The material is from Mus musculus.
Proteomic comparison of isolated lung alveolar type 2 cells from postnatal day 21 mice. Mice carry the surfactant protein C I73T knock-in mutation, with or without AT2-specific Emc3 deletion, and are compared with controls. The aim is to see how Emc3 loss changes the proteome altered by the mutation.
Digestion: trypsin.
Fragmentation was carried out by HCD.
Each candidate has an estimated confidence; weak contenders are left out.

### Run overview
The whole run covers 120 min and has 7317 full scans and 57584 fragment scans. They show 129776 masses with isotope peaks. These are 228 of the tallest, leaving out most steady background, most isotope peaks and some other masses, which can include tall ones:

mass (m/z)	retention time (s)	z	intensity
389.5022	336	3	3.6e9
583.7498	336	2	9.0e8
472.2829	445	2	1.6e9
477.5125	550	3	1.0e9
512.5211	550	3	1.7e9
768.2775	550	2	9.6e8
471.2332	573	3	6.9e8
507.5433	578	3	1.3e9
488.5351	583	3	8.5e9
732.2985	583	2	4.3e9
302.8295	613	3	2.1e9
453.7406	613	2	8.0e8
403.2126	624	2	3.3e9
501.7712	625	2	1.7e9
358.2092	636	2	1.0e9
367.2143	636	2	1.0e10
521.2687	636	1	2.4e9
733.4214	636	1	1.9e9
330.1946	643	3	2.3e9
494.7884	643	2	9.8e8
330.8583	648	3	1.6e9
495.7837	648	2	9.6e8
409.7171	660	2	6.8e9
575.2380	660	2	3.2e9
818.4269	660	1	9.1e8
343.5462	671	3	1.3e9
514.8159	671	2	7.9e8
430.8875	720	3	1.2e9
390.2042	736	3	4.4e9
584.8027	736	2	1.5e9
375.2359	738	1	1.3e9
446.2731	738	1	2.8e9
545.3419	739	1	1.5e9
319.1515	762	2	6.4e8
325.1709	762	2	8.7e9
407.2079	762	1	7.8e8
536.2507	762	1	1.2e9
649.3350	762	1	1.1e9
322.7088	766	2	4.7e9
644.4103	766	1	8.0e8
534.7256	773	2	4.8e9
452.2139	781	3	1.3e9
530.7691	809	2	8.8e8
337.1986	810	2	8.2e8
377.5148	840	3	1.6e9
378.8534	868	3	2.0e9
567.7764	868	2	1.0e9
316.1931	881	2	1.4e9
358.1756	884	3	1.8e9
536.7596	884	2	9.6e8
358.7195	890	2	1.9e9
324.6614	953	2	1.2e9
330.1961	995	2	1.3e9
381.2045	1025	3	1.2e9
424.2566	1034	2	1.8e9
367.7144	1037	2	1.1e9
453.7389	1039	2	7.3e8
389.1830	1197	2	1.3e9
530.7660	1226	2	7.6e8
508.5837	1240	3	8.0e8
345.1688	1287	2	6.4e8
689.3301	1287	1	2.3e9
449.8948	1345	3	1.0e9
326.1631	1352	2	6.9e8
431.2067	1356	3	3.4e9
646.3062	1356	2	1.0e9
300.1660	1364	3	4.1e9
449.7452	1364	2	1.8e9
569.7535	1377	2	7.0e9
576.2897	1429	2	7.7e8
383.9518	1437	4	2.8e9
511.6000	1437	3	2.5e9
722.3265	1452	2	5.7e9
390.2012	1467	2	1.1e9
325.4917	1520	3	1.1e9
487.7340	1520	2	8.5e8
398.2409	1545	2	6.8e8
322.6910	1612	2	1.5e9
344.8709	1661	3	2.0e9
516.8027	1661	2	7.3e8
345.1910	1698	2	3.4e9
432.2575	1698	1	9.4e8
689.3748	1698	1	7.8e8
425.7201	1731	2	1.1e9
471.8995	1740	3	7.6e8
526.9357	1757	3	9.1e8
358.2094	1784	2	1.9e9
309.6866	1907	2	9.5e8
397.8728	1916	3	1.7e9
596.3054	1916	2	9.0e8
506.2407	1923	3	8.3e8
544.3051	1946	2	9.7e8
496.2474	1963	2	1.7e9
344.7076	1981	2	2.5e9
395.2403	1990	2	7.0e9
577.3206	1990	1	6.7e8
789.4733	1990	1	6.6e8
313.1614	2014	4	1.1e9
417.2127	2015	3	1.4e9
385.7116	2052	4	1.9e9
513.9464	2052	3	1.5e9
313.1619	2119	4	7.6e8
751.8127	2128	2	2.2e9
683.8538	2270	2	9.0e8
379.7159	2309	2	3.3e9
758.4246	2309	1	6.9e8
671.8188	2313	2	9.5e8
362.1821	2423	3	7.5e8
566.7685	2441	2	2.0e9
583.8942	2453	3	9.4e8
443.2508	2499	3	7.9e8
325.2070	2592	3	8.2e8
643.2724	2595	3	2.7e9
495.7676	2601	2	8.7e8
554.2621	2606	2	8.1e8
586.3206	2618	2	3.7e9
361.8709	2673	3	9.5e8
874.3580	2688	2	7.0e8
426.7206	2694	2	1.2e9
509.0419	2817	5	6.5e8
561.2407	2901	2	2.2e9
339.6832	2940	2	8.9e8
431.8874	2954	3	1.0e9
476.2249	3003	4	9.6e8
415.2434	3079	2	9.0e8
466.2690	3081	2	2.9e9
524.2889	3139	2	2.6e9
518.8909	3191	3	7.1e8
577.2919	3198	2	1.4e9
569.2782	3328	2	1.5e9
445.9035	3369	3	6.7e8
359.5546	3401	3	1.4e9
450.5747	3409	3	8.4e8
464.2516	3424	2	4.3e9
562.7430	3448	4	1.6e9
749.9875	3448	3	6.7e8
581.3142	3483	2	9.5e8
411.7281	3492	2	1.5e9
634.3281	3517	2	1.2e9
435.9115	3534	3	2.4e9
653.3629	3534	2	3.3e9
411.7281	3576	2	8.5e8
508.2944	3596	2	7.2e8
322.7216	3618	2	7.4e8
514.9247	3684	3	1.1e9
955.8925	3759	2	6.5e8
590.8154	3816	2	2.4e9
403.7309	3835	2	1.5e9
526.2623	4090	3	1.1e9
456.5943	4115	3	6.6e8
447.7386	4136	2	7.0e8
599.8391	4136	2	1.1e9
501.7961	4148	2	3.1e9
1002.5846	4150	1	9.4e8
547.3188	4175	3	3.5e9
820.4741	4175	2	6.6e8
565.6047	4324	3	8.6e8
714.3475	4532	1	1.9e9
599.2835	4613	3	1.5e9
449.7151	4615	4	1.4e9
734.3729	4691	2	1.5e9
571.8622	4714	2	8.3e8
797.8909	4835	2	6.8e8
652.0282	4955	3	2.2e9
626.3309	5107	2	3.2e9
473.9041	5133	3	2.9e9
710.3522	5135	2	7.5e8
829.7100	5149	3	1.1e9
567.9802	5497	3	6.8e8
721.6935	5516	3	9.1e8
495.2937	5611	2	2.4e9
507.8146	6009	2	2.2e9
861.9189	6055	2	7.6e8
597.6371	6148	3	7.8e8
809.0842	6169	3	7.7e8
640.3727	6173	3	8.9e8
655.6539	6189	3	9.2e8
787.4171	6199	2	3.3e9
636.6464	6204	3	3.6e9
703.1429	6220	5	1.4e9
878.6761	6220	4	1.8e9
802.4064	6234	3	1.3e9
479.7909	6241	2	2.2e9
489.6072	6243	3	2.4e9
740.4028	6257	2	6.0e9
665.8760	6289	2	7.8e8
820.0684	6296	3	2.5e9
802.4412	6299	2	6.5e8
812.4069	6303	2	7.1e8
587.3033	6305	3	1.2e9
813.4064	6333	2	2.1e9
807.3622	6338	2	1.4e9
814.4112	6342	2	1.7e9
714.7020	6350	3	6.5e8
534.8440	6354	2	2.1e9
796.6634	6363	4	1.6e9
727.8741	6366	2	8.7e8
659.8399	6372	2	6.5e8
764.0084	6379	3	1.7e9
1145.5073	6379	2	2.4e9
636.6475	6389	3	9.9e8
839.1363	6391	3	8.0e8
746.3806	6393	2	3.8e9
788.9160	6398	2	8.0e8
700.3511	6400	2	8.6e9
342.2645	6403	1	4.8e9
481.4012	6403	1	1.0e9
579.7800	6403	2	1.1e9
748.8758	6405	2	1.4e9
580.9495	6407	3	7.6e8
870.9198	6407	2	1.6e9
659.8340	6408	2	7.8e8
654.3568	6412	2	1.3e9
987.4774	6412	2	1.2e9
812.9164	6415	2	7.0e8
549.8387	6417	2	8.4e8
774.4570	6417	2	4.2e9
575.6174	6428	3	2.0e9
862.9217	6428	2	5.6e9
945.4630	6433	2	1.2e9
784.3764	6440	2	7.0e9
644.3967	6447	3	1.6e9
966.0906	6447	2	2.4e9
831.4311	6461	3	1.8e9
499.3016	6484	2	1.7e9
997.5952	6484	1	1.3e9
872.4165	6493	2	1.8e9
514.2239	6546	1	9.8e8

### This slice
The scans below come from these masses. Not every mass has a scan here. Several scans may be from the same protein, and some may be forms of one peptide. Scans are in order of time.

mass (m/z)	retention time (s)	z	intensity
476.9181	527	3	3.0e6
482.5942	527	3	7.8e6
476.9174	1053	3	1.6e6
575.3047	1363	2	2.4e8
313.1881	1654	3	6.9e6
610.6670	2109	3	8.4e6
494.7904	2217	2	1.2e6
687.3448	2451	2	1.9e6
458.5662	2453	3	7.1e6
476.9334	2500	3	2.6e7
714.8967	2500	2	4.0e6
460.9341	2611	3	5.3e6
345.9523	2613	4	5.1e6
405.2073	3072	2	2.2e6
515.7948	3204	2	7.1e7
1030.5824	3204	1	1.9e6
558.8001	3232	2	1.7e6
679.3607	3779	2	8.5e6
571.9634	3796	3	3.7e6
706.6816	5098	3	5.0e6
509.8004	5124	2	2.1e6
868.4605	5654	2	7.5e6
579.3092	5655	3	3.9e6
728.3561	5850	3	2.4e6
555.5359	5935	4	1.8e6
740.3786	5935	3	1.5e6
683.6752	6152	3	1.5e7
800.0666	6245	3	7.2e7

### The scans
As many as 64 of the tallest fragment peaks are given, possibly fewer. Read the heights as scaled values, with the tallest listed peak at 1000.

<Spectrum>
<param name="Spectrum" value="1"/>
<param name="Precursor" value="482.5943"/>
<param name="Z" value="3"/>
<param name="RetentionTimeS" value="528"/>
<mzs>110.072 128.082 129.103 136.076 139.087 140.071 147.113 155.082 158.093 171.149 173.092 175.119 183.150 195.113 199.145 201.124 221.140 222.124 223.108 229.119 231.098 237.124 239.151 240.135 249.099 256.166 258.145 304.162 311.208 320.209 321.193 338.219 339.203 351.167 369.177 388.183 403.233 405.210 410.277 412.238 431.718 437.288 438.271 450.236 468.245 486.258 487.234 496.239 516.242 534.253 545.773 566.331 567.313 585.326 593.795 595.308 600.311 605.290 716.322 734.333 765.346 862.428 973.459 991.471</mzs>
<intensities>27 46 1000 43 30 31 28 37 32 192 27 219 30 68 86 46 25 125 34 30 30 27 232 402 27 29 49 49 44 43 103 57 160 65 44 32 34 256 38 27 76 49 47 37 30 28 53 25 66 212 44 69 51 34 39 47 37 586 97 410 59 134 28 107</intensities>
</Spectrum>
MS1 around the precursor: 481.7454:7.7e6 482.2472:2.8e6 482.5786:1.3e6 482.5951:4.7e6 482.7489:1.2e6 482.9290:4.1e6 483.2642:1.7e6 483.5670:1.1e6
Peptide candidates:
  QKVVEKEAETER, probability 0.99
From: Erlin-2 (Erlin2, Q8BFZ9) (or a close relative)
Fragment assignments: y1-NH3 at 158.09 | int VV-CO at 171.15 | y1 at 175.12 | int VV at 199.15 | int VE-CO at 201.12 | int VE at 229.12 | int ET at 231.10 | b2-H2O at 239.15 | b2-NH3 at 240.14 | int EK at 258.15 | y2 at 304.16 | b3-H2O at 338.22 | b3-NH3 at 339.20 | y3-NH3 at 388.18 | y3 at 405.21 | b7-H2O++ at 412.24 | y7++ at 431.72 | b4-H2O at 437.29 | b4-NH3 at 438.27 | int VEKE at 486.26 | y8-H2O++ at 487.23 | y8++ at 496.24 | y4-H2O at 516.24 | y4 at 534.25 | y9++ at 545.77 | b5-H2O at 566.33 | b5-NH3 at 567.31 | y10++ at 595.31 | y5 at 605.29 | y6-H2O at 716.32 | y6 at 734.33 | y7 at 862.43 | y8-H2O at 973.46 | y8 at 991.47

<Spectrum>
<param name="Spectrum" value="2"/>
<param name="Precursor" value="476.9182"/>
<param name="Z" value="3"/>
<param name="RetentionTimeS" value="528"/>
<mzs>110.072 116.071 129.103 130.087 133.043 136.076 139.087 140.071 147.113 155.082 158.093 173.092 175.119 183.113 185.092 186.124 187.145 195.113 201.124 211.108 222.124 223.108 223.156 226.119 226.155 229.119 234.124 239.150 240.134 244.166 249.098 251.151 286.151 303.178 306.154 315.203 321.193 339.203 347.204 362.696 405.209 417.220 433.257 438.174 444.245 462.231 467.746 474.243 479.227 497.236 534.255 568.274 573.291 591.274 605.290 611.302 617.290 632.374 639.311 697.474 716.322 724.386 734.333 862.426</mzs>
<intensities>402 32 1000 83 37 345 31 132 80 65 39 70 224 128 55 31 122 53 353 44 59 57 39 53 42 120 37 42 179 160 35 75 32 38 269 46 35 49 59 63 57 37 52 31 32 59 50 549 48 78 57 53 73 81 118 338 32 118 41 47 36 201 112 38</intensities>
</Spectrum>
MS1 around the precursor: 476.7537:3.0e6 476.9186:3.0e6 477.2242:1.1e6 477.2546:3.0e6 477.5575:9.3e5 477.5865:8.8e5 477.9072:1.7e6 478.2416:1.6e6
Compared with scan 1, this peptide measures about 17.03 Da lighter. Shared peaks include scan 1's y1, y3, y4, y5, y6 and y7.
Peptide candidates:
  Q[Ammonia-loss]KVVEKEAETER, probability 0.70
  something unlisted, probability 0.30
From: Erlin-2 (Erlin2, Q8BFZ9) (or a close relative), if the peptide is right
Fragment assignments: y1-NH3 at 158.09 | y1 at 175.12 | b2-H2O at 222.12 | b2-NH3 at 223.11 | b2 at 240.13 | y2-H2O at 286.15 | b3-H2O at 321.19 | b3 at 339.20 | y3 at 405.21 | y4 at 534.26 | y5 at 605.29 | y6-H2O at 716.32 | y6 at 734.33 | y7 at 862.43

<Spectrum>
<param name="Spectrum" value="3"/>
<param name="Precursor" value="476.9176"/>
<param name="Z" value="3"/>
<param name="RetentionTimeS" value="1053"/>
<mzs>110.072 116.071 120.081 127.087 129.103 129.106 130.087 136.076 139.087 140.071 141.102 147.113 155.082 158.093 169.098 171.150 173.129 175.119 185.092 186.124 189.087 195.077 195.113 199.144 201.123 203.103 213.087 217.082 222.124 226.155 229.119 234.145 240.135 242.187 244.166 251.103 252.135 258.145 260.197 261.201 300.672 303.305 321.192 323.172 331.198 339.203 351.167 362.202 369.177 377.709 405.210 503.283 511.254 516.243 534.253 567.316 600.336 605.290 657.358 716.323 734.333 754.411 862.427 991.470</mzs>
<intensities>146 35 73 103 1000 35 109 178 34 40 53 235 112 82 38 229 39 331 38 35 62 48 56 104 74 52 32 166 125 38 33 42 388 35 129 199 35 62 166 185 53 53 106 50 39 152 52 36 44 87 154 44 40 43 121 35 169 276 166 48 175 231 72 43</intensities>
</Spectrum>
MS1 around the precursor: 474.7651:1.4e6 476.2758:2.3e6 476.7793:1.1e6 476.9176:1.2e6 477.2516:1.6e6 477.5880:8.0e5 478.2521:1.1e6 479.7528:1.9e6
Relative to scan 1, this peptide measures about 17.03 Da lighter. Shared peaks include that scan's y1, y3, y4, y5, y6, y7 and y8.
Peptide candidates:
  [Gln->pyro-Glu]-QKVVEKEAETER, probability 0.99
From: Erlin-2 (Erlin2, Q8BFZ9) (or a close relative)
Fragment assignments: y1-NH3 at 158.09 | y1 at 175.12 | b2-H2O at 222.12 | b2 at 240.14 | b3-H2O at 321.19 | b3 at 339.20 | y3 at 405.21 | y4-H2O at 516.24 | y4 at 534.25 | b5 at 567.32 | y5 at 605.29 | y6-H2O at 716.32 | y6 at 734.33 | y7 at 862.43 | y8 at 991.47

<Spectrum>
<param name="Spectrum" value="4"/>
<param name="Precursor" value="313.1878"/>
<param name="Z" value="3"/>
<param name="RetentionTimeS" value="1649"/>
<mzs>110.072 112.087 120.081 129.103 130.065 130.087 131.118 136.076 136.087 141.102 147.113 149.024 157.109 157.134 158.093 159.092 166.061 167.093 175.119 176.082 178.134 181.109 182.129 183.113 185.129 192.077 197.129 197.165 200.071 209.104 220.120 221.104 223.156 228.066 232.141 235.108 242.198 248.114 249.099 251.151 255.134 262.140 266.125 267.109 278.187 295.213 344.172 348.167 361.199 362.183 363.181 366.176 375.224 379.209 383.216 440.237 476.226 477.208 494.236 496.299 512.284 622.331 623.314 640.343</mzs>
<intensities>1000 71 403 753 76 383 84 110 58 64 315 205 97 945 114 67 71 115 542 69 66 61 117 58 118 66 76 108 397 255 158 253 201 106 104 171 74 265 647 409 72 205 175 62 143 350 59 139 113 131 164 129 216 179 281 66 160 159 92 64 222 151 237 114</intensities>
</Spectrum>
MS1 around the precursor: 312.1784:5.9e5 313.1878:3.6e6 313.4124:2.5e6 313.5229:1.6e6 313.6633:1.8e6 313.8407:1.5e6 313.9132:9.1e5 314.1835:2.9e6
Peptide candidates:
  IAIQHLDK, probability 0.99
From: T-complex protein 1 subunit epsilon (Cct5, P80316)
Fragment assignments: H immonium at 110.07 | y1-H2O at 129.10 | y1-NH3 at 130.09 | y1 at 147.11 | a2 at 157.13 | b2 at 185.13 | y2 at 262.14 | int HLD at 366.18 | y3 at 375.22 | int IQH at 379.21 | int QHLD at 494.24 | y4 at 512.28 | y5-H2O at 622.33 | y5-NH3 at 623.31 | y5 at 640.34

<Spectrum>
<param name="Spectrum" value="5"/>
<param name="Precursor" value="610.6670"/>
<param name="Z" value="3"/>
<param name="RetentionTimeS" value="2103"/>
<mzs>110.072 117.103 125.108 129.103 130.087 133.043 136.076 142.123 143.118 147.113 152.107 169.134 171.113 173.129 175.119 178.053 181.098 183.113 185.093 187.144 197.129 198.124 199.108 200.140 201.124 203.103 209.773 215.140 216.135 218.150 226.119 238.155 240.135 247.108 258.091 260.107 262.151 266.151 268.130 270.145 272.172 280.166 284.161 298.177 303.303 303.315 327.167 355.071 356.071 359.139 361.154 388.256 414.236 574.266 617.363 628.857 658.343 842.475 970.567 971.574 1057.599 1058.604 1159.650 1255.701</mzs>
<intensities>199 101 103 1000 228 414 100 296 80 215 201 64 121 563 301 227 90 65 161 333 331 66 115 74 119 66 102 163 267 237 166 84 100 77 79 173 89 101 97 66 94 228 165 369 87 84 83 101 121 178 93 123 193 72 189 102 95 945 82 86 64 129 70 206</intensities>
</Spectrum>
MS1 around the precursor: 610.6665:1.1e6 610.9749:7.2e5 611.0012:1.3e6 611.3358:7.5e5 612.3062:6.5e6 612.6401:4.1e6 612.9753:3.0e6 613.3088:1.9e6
Peptide candidates:
  LTTVC[Carbamidomethyl]PTSKPQTQGLAK, probability 0.99
From: Proto-oncogene tyrosine-protein kinase Src (Src, P05480)
Fragment assignments: y1-H2O at 129.10 | y1-NH3 at 130.09 | C(cam) immonium at 133.04 | y1 at 147.11 | a2 at 187.14 | b2-H2O at 197.13 | y2-H2O at 200.14 | y2-NH3 at 201.12 | b2 at 215.14 | y2 at 218.15 | b3-H2O at 298.18 | int PQT at 327.17 | int C[Carbamidomethyl]PT at 359.14 | int TVC[Carbamidomethyl] at 361.15 | y4 at 388.26 | int PTSK at 414.24 | y6 at 617.36 | y8 at 842.48 | y9 at 970.57 | y9 iso1 at 971.57 | y10 at 1057.60 | y12 at 1255.70

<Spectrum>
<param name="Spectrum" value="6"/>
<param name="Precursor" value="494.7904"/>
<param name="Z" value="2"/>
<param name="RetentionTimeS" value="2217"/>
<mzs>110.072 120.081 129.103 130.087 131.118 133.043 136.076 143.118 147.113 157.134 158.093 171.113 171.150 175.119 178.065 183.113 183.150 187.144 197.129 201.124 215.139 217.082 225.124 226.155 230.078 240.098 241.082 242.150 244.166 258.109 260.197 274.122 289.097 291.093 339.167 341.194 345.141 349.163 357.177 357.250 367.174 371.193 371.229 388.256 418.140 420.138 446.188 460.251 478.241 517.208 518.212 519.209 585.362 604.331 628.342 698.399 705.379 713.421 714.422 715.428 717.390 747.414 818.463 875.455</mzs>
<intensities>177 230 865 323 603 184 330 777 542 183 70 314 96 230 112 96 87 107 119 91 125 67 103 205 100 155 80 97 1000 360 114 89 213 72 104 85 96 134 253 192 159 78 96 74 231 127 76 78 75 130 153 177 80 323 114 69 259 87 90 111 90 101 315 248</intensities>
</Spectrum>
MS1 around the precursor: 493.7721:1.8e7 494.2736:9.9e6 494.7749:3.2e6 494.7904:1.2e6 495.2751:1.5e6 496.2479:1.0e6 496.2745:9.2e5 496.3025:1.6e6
Peptide candidates:
  AVLTSEQLK, probability 0.99
From: Histidine--tRNA ligase, mitochondrial (Hars2, Q99KK9)
Fragment assignments: y1-H2O at 129.10 | y1-NH3 at 130.09 | a2 at 143.12 | y1 at 147.11 | b2 at 171.11 | y2 at 260.20 | int SEQ at 345.14 | int EQL at 371.19 | y3-NH3 at 371.23 | y3 at 388.26 | int TSEQ at 446.19 | y5 at 604.33 | y6 at 705.38 | y7 at 818.46

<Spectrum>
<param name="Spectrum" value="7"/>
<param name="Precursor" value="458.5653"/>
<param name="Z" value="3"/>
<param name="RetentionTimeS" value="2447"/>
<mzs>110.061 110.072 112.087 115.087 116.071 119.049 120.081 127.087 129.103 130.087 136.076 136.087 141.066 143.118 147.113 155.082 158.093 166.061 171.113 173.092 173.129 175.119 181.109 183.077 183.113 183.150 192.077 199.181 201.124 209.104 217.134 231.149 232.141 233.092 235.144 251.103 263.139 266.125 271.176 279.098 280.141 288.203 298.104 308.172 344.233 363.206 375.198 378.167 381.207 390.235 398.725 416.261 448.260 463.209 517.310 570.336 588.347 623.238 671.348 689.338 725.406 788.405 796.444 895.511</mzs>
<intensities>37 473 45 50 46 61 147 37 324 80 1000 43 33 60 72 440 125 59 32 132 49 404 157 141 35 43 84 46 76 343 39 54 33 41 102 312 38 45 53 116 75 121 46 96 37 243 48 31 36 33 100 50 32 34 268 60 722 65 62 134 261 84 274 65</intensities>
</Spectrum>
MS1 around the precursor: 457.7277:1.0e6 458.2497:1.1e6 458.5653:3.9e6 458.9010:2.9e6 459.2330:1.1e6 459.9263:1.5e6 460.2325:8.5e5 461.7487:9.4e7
Peptide candidates:
  EADYVAHATQLR, probability 0.99
From: Heme-binding protein 1 (Hebp1, Q9R257)
Fragment assignments: H immonium at 110.07 | R-NH3 immonium at 112.09 | Y immonium at 136.08 | int VA-CO at 143.12 | y1-NH3 at 158.09 | int VA at 171.11 | a2 at 173.09 | y1 at 175.12 | int AH-CO at 181.11 | b2-H2O at 183.08 | int AH at 209.10 | int YV-CO at 235.14 | int DY-CO at 251.10 | int YV at 263.14 | y2-NH3 at 271.18 | int DY at 279.10 | int AHA at 280.14 | y2 at 288.20 | b3-H2O at 298.10 | int VAH at 308.17 | y6++ at 363.21 | int DYV at 378.17 | y7++ at 398.73 | y3 at 416.26 | y8++ at 448.26 | y4 at 517.31 | y5-H2O at 570.34 | y5 at 588.35 | y6 at 725.41 | y7 at 796.44 | y8 at 895.51

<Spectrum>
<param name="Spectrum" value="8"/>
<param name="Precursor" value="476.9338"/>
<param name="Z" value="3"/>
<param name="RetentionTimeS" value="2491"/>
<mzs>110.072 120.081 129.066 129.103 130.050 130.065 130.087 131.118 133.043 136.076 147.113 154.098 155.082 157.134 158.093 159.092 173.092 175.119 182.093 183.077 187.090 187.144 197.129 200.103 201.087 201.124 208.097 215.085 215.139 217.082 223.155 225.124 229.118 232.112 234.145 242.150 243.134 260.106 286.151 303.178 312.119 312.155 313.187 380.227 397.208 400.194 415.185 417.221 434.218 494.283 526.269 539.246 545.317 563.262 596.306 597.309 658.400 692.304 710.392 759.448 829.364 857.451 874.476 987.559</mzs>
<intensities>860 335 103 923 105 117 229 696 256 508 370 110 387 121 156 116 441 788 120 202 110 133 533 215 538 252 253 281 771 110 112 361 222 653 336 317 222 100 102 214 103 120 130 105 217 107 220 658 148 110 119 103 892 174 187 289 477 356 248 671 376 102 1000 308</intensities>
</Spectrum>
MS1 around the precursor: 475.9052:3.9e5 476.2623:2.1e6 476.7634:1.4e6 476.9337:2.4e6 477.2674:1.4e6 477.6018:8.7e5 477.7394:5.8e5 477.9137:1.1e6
Peptide candidates:
  LQAEIDTLKNQR, probability 0.99
From: Keratin, type II cytoskeletal 7 (Krt7, Q9DCV7) (or a close relative)
Fragment assignments: y1-NH3 at 158.09 | y1 at 175.12 | b2-NH3 at 225.12 | b2 at 242.15 | y2-NH3 at 286.15 | y2 at 303.18 | b3 at 313.19 | y6++ at 380.23 | y3-NH3 at 400.19 | y3 at 417.22 | y8++ at 494.28 | y4 at 545.32 | y5 at 658.40 | y6 at 759.45 | y7-NH3 at 857.45 | y7 at 874.48 | y8 at 987.56
Probably mixed in: C[Carbamidomethyl]VELVHEEMQR/3 at m/z 477.23, with b2 at 260.11 | y3 at 434.22 | y4 at 563.26 | y5 at 692.30 | y6 at 829.36

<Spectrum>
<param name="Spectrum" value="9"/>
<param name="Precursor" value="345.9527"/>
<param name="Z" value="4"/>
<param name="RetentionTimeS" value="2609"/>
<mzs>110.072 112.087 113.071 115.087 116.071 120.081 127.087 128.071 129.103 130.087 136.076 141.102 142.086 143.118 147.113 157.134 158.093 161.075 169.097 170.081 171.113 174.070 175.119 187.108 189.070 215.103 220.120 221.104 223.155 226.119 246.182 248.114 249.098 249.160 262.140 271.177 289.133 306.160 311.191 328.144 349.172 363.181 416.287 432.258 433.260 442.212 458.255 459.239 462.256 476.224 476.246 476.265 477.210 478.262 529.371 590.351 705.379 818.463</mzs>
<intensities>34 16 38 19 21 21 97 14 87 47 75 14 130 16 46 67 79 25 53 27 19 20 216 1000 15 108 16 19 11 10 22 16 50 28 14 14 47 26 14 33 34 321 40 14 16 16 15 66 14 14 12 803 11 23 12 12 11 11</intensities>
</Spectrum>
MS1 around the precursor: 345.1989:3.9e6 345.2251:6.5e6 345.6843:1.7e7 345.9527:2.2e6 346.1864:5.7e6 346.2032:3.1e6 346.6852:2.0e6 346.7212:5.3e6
Compared with scan 4, the neutral mass is about 443.24 Da heavier. Recurring here: scan 4's y1 and y2. Shifted by that mass: that scan's y3 to 818.46 (y7 here).
Peptide candidates:
  IAIQHLDKISDK, probability 0.90
From: T-complex protein 1 subunit epsilon (Cct5, P80316)
Fragment assignments: H immonium at 110.07 | y1-H2O at 129.10 | y1-NH3 at 130.09 | y1 at 147.11 | a2 at 157.13 | y2 at 262.14 | y3 at 349.17 | y4 at 462.26 | y8++ at 478.26 | y5 at 590.35 | y6 at 705.38 | y7 at 818.46

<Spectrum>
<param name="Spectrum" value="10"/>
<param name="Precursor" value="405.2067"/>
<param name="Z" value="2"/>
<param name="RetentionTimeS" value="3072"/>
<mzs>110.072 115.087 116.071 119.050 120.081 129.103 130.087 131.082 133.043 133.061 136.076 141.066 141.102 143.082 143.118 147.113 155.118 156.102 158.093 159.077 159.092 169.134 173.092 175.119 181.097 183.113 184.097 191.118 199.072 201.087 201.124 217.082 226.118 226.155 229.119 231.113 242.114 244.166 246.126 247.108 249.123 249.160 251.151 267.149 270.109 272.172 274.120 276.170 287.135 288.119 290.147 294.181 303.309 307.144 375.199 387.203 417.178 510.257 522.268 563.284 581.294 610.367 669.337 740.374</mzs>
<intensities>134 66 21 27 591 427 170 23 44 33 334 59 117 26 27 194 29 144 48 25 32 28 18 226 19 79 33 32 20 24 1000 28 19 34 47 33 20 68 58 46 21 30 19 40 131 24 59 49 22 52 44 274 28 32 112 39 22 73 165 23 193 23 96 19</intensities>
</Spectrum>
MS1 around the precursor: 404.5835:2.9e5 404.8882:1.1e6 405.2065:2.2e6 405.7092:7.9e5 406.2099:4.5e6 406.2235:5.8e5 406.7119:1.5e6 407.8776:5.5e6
Peptide candidates: no confident match

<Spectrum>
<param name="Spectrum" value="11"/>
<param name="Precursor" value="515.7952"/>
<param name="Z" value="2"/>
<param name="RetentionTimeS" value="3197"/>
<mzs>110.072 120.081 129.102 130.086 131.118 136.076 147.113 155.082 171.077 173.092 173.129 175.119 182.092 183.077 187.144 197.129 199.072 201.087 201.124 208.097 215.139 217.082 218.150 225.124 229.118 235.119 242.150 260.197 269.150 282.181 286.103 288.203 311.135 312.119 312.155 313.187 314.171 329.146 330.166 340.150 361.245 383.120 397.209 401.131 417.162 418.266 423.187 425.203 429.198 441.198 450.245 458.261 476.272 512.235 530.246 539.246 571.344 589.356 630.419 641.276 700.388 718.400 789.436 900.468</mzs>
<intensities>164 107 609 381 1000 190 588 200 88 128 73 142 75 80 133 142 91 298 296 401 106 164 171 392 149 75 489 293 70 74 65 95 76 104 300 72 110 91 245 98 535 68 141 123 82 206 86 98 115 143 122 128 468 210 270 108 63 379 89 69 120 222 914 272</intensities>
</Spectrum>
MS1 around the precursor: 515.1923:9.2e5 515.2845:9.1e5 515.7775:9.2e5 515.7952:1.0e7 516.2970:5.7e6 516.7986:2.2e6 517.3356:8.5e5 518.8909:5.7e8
Relative to scan 8, the neutral mass is about 398.20 Da lighter. The peaks in common include that scan's b2 and b3. Moved by the same mass: that scan's y4 to 147.11 (y1 here), y5 to 260.20 (y2 here), y6 to 361.25 (y3 here), y7 to 476.27 (y4 here), y8 to 589.36 (y5 here).
Peptide candidates:
  LQAEIDTLK, probability 0.99
From: Keratin, type II cytoskeletal 7 (Krt7, Q9DCV7) (or a close relative)
Fragment assignments: y1-H2O at 129.10 | y1-NH3 at 130.09 | y1 at 147.11 | int AE-CO at 173.09 | int AE-H2O at 183.08 | int TL-CO at 187.14 | int TL-H2O at 197.13 | int DT-H2O at 199.07 | int AE at 201.09 | int ID-CO at 201.12 | int TL at 215.14 | int DT at 217.08 | b2-NH3 at 225.12 | int ID at 229.12 | b2 at 242.15 | y2 at 260.20 | int QAE-H2O at 311.14 | int IDT-H2O at 312.16 | b3 at 313.19 | int AEI at 314.17 | int QAE at 329.15 | int IDT at 330.17 | y3 at 361.25 | b4-NH3 at 425.20 | int AEID at 429.20 | y8-H2O++ at 450.25 | y4-H2O at 458.26 | y4 at 476.27 | y5-H2O at 571.34 | y5 at 589.36 | y6-H2O at 700.39 | y6 at 718.40 | y7 at 789.44 | y8-NH3 at 900.47

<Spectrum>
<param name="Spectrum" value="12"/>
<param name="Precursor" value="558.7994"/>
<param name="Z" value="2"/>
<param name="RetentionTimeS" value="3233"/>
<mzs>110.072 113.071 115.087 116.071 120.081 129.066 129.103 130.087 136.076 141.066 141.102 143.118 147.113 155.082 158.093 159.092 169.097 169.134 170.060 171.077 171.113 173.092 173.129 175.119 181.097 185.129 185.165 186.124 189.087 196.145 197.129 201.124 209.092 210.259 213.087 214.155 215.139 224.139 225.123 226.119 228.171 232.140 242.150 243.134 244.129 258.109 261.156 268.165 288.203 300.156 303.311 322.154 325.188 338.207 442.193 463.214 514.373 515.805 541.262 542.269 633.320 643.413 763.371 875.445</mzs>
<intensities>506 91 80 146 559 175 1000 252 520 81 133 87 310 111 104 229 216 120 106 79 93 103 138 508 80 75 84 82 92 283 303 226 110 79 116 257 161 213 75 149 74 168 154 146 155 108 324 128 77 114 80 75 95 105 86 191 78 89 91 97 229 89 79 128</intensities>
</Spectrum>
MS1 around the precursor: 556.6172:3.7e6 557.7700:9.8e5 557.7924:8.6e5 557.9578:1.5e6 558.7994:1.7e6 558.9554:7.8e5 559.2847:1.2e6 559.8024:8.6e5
Peptide candidates:
  QLLEGISDNK, probability 0.99
From: Dynein regulatory complex subunit 5 (Tcte1, A6H639)
Fragment assignments: y1-H2O at 129.10 | y1-NH3 at 130.09 | y1 at 147.11 | a2 at 214.16 | b2-H2O at 224.14 | b2-NH3 at 225.12 | b2 at 242.15 | y2-NH3 at 244.13 | y2 at 261.16 | int LEG at 300.16 | b3-NH3 at 338.21 | y4 at 463.21 | y6 at 633.32 | y8 at 875.45

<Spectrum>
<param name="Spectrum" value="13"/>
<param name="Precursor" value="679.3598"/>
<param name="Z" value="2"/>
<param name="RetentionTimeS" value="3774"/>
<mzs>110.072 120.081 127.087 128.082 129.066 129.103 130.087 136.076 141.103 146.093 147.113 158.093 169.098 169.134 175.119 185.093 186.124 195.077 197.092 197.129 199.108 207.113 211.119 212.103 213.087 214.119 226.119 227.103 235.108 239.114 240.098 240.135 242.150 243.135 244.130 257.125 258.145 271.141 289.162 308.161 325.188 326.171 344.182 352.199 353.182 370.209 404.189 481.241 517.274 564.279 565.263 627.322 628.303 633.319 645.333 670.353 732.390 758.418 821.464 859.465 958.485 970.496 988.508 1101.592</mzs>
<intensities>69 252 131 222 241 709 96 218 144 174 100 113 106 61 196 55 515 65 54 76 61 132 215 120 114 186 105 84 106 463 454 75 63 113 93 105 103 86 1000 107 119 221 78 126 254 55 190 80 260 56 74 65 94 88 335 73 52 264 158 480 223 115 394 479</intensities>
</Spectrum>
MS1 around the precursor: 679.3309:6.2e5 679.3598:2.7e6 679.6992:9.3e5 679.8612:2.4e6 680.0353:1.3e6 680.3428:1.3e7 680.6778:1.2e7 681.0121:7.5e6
Peptide candidates:
  QQLETLQLDGGR, probability 0.99
From: Keratin, type II cytoskeletal 7 (Krt7, Q9DCV7) (or a close relative)
Fragment assignments: y1-NH3 at 158.09 | y1 at 175.12 | b2-H2O at 239.11 | b2-NH3 at 240.10 | int QL at 242.15 | int LE at 243.14 | b2 at 257.13 | y3 at 289.16 | int LET-H2O at 326.17 | int LET at 344.18 | b3-H2O at 352.20 | b3-NH3 at 353.18 | b3 at 370.21 | y4 at 404.19 | b4-H2O at 481.24 | y5 at 517.27 | y6-H2O at 627.32 | y6-NH3 at 628.30 | y6 at 645.33 | parent-H2O++ at 670.35 | y7 at 758.42 | y8 at 859.47 | y9-H2O at 970.50 | y9 at 988.51 | y10 at 1101.59

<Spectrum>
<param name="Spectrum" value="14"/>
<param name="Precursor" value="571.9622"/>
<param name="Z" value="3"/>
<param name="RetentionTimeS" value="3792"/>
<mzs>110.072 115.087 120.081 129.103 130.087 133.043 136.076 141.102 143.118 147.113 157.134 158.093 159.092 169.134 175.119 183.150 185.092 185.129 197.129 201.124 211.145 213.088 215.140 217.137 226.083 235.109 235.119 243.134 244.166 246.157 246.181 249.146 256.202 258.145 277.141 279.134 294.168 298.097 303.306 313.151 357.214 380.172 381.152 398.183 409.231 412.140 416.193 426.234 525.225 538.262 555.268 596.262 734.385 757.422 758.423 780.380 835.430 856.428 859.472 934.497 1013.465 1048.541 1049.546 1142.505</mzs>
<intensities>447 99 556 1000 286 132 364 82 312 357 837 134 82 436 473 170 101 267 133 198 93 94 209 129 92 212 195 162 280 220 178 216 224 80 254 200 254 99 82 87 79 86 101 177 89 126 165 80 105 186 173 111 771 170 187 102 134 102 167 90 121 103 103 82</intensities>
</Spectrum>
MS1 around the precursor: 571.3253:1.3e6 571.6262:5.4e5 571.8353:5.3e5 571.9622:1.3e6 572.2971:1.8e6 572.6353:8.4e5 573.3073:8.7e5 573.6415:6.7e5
Peptide candidates:
  AIALC[Carbamidomethyl]HNVTPVYEAR, probability 0.99
From: Probable phospholipid-transporting ATPase IIB (Atp9b, P98195)
Fragment assignments: H immonium at 110.07 | C(cam) immonium at 133.04 | Y immonium at 136.08 | a2 at 157.13 | y1-NH3 at 158.09 | y1 at 175.12 | b2 at 185.13 | y2 at 246.16 | int C[Carbamidomethyl]HN at 412.14 | int LC[Carbamidomethyl]HN at 525.23 | y4 at 538.26 | y6 at 734.39 | b7 at 780.38 | y7 at 835.43 | y8 at 934.50 | y9 at 1048.54 | y9 iso1 at 1049.55

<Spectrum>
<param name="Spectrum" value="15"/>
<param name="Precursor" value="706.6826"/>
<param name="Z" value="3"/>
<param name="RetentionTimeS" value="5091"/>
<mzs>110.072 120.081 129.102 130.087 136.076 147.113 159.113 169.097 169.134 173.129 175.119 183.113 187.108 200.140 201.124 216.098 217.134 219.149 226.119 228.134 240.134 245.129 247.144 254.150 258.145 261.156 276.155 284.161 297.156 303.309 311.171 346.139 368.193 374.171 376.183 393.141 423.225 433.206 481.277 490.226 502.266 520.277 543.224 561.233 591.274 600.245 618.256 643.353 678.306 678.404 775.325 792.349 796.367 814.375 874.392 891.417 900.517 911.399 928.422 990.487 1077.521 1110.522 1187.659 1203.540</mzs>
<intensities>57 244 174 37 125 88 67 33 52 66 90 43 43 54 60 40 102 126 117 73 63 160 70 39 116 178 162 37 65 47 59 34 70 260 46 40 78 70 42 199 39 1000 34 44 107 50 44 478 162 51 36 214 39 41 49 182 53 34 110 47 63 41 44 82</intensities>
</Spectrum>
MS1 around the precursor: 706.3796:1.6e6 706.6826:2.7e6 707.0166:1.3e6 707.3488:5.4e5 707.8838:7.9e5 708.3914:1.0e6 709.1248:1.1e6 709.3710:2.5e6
Peptide candidates:
  LSGDGMGPVNISVVNSTGGN[Deamidated]GGK, probability 0.90
From: Keratin, type II cytoskeletal 7 (Krt7, Q9DCV7) (or a close relative)
Fragment assignments: y1-H2O at 129.10 | y1-NH3 at 130.09 | y1 at 147.11 | a2 at 173.13 | b2-H2O at 183.11 | y2-NH3 at 187.11 | b2 at 201.12 | int TGG at 216.10 | b3-H2O at 240.13 | int GPV at 254.15 | b3 at 258.15 | y3 at 261.16 | int PVN at 311.17 | int GPVN at 368.19 | y4 at 376.18 | y5 at 433.21 | y6 at 490.23 | b6-H2O at 543.22 | b6 at 561.23 | y7 at 591.27 | b7-H2O at 600.25 | b7 at 618.26 | y8 at 678.31 | y9-NH3 at 775.33 | y9 at 792.35 | b9-H2O at 796.37 | b9 at 814.38 | y10-NH3 at 874.39 | y10 at 891.42 | b10-NH3 at 911.40 | b10 at 928.42 | y11 at 990.49 | y12 at 1077.52 | b12-H2O at 1110.52

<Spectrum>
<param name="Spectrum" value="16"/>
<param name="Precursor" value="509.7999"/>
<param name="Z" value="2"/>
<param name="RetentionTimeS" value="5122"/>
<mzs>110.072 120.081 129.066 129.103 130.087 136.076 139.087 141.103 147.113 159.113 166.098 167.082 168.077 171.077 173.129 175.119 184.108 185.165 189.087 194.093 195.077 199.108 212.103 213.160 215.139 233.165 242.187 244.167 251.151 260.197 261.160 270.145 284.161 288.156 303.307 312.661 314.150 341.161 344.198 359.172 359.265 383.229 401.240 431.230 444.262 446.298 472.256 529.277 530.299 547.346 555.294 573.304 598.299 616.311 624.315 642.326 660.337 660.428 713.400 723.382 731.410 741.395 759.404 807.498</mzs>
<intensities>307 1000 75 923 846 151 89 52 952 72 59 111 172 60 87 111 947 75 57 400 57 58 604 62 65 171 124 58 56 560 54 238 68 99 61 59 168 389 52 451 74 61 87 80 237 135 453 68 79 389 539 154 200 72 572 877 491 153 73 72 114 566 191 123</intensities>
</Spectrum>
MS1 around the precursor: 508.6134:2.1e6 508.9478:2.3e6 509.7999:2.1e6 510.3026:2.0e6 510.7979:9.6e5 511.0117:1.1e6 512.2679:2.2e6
Peptide candidates:
  QT[Dehydrated]FITSVIK, probability 0.90
From: Acidic mammalian chitinase (Chia, Q91XA9)
Fragment assignments: F immonium at 120.08 | y1-H2O at 129.10 | y1-NH3 at 130.09 | y1 at 147.11 | int TS-H2O at 171.08 | a2 at 184.11 | int VI-CO at 185.17 | int TS at 189.09 | b2-H2O at 194.09 | b2-NH3 at 195.08 | b2 at 212.10 | int VI at 213.16 | y4-NH3++ at 215.14 | int FI-CO at 233.17 | y2-H2O at 242.19 | y2 at 260.20 | int FI at 261.16 | int TSV-H2O at 270.15 | int TSV at 288.16 | b3-H2O at 341.16 | int T[Dehydrated]FI at 344.20 | b3 at 359.17 | y3 at 359.27 | int ITSV at 401.24 | a4 at 444.26 | y4 at 446.30 | b4 at 472.26 | y5 at 547.35 | b5-H2O at 555.29 | b5 at 573.30 | b6-H2O at 642.33 | b6 at 660.34 | y6 at 660.43 | a7 at 731.41 | b7-H2O at 741.40 | b7 at 759.40 | y7 at 807.50

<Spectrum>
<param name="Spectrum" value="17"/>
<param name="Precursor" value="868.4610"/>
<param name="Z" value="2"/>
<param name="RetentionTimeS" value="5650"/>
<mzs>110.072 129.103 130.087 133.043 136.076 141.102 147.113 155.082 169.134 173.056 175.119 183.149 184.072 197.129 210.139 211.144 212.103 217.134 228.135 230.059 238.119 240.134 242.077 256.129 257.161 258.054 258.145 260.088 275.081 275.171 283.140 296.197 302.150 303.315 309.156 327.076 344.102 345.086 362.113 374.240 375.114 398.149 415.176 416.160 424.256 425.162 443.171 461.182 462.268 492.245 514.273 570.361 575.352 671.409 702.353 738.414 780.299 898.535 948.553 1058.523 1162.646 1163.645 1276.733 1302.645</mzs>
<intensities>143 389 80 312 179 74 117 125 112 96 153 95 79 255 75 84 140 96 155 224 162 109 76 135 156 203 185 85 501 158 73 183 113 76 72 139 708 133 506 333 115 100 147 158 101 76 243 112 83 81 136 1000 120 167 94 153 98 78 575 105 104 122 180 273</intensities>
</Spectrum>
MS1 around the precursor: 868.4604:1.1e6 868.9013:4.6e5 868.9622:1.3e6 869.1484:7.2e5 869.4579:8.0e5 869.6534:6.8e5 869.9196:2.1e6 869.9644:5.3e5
Peptide candidates:
  C[Carbamidomethyl]NSVLTYNLTPVVQK, probability 0.99
From: Lysosome-associated membrane glycoprotein 2 (Lamp2, P17047)
Fragment assignments: y1-H2O at 129.10 | y1-NH3 at 130.09 | a1 at 133.04 | Y immonium at 136.08 | y1 at 147.11 | int PV-CO at 169.13 | int PV at 197.13 | int NL at 228.14 | y2-H2O at 257.16 | b2-NH3 at 258.05 | y2-NH3 at 258.15 | b2 at 275.08 | y2 at 275.17 | int PVV at 296.20 | b3-H2O at 344.10 | b3-NH3 at 345.09 | b3 at 362.11 | y3 at 374.24 | int PVVQ at 424.26 | b4-H2O at 443.17 | b4 at 461.18 | int LTYN at 492.25 | y5 at 570.36 | y6 at 671.41 | y8 at 898.54 | y10 at 1162.65 | y10 iso1 at 1163.65

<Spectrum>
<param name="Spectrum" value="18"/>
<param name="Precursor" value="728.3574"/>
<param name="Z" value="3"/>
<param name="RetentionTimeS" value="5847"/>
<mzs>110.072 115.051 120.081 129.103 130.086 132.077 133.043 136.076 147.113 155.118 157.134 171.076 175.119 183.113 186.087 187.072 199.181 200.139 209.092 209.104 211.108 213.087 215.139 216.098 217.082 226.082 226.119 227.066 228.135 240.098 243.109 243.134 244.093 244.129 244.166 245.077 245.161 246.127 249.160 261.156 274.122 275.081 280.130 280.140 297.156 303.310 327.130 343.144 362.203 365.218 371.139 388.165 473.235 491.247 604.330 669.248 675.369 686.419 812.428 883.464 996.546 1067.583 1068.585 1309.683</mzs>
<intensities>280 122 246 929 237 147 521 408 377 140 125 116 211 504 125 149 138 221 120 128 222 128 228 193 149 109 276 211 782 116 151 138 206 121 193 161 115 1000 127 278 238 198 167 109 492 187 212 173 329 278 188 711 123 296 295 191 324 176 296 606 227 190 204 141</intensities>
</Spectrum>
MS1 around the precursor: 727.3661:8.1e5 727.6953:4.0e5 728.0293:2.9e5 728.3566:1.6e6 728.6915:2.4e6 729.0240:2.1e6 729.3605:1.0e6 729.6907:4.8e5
Peptide candidates:
  LNC[Carbamidomethyl]IEDEGGQAIAHALETNK, probability 0.99
From: Dynein regulatory complex subunit 5 (Tcte1, A6H639)
Fragment assignments: H immonium at 110.07 | int GG at 115.05 | y1-H2O at 129.10 | y1-NH3 at 130.09 | C(cam) immonium at 133.04 | y1 at 147.11 | int GQ at 186.09 | int EG at 187.07 | a2 at 200.14 | int AH at 209.10 | b2-NH3 at 211.11 | int IE-CO at 215.14 | int TN at 216.10 | int ED-CO at 217.08 | int EGG-H2O at 226.08 | int ED-H2O at 227.07 | b2 at 228.14 | int GGQ at 243.11 | int IE at 243.13 | int EGG at 244.09 | y2-NH3 at 244.13 | int ED at 245.08 | y4++ at 246.13 | y2 at 261.16 | int C[Carbamidomethyl]I at 274.12 | int NC[Carbamidomethyl] at 275.08 | int AHA at 280.14 | y3 at 362.20 | b3-NH3 at 371.14 | b3 at 388.17 | y4-H2O at 473.24 | y4 at 491.25 | y5 at 604.33 | y6 at 675.37 | y7 at 812.43 | y8 at 883.46 | y9 at 996.55 | y10 at 1067.58 | y10 iso1 at 1068.59 | y13 at 1309.68

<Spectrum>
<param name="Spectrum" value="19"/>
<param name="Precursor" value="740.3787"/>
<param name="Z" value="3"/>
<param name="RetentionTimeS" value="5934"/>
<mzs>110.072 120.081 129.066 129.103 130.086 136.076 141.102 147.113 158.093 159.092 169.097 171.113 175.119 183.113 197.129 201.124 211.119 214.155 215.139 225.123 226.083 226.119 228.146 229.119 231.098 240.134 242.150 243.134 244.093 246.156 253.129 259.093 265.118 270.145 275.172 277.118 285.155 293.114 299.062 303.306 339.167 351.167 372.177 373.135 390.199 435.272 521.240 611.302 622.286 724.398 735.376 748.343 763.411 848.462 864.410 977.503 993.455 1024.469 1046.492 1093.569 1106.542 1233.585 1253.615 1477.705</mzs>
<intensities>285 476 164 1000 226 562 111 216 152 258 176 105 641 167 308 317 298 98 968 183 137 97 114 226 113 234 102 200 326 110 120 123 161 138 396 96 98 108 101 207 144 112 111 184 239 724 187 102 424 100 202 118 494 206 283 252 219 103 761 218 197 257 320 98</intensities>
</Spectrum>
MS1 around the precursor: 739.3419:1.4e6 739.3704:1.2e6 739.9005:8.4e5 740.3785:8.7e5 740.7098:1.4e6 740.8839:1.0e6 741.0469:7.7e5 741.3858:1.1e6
Peptide candidates:
  ELNEEKLEKLEEITMDGAK, probability 0.99
From: Nucleolar protein 56 (Nop56, Q9D6Z1)
Fragment assignments: y1-H2O at 129.10 | y1-NH3 at 130.09 | y1 at 147.11 | y2-NH3 at 201.12 | a2 at 215.14 | b2-H2O at 225.12 | b2 at 243.13 | int DGA at 244.09 | y3 at 275.17 | b3-H2O at 339.17 | int LEE at 372.18 | int NEE at 373.14 | y4 at 390.20 | y5 at 521.24 | y6 at 622.29 | y7 at 735.38 | y8 at 864.41 | y9 at 993.46 | y10 at 1106.54

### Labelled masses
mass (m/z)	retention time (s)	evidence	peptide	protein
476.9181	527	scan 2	Q[Ammonia-loss]KVVEKEAETER (uncertain)	Erlin2 (or a close relative), if the peptide is right
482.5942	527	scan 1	QKVVEKEAETER	Erlin2 (or a close relative)
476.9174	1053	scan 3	[Gln->pyro-Glu]-QKVVEKEAETER	Erlin2 (or a close relative)
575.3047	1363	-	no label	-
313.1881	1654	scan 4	IAIQHLDK	Cct5
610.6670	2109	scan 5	LTTVC[Carbamidomethyl]PTSKPQTQGLAK	Src
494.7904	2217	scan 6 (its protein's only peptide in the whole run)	AVLTSEQLK	Hars2 (rests on one peptide)
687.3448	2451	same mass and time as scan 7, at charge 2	EADYVAHATQLR	Hebp1
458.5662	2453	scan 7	EADYVAHATQLR	Hebp1
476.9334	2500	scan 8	LQAEIDTLKNQR	Krt7 (or a close relative)
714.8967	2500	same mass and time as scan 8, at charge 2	LQAEIDTLKNQR	Krt7 (or a close relative)
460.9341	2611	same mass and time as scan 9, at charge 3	IAIQHLDKISDK	Cct5
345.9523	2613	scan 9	IAIQHLDKISDK	Cct5
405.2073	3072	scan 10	no label	-
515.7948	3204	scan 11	LQAEIDTLK	Krt7 (or a close relative)
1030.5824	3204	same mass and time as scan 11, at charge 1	LQAEIDTLK	Krt7 (or a close relative)
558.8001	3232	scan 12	QLLEGISDNK	Tcte1
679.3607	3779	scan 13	QQLETLQLDGGR	Krt7 (or a close relative)
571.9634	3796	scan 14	AIALC[Carbamidomethyl]HNVTPVYEAR	Atp9b
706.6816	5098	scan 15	LSGDGMGPVNISVVNSTGGN[Deamidated]GGK	Krt7 (or a close relative)
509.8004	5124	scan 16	QT[Dehydrated]FITSVIK	Chia
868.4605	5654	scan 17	C[Carbamidomethyl]NSVLTYNLTPVVQK	Lamp2
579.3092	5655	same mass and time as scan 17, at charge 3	C[Carbamidomethyl]NSVLTYNLTPVVQK	Lamp2
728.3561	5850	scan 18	LNC[Carbamidomethyl]IEDEGGQAIAHALETNK	Tcte1
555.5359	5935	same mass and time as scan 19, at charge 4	ELNEEKLEKLEEITMDGAK	Nop56
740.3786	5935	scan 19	ELNEEKLEKLEEITMDGAK	Nop56
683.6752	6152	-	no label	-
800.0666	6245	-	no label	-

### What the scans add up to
- Scans 4 and 9: 2 peptides of T-complex protein 1 subunit epsilon (Cct5, P80316). These scans cover residues 143-154 of its 541 residues.
- Scans 8, 11, 13 and 15: 4 peptides of Keratin, type II cytoskeletal 7 (Krt7, Q9DCV7). These scans cover residues 144-155, 312-323 and 397-419 of its 457 residues.
- Scans 12 and 18: 2 peptides of Dynein regulatory complex subunit 5 (Tcte1, A6H639). These scans cover residues 369-388 and 435-444 of its 498 residues.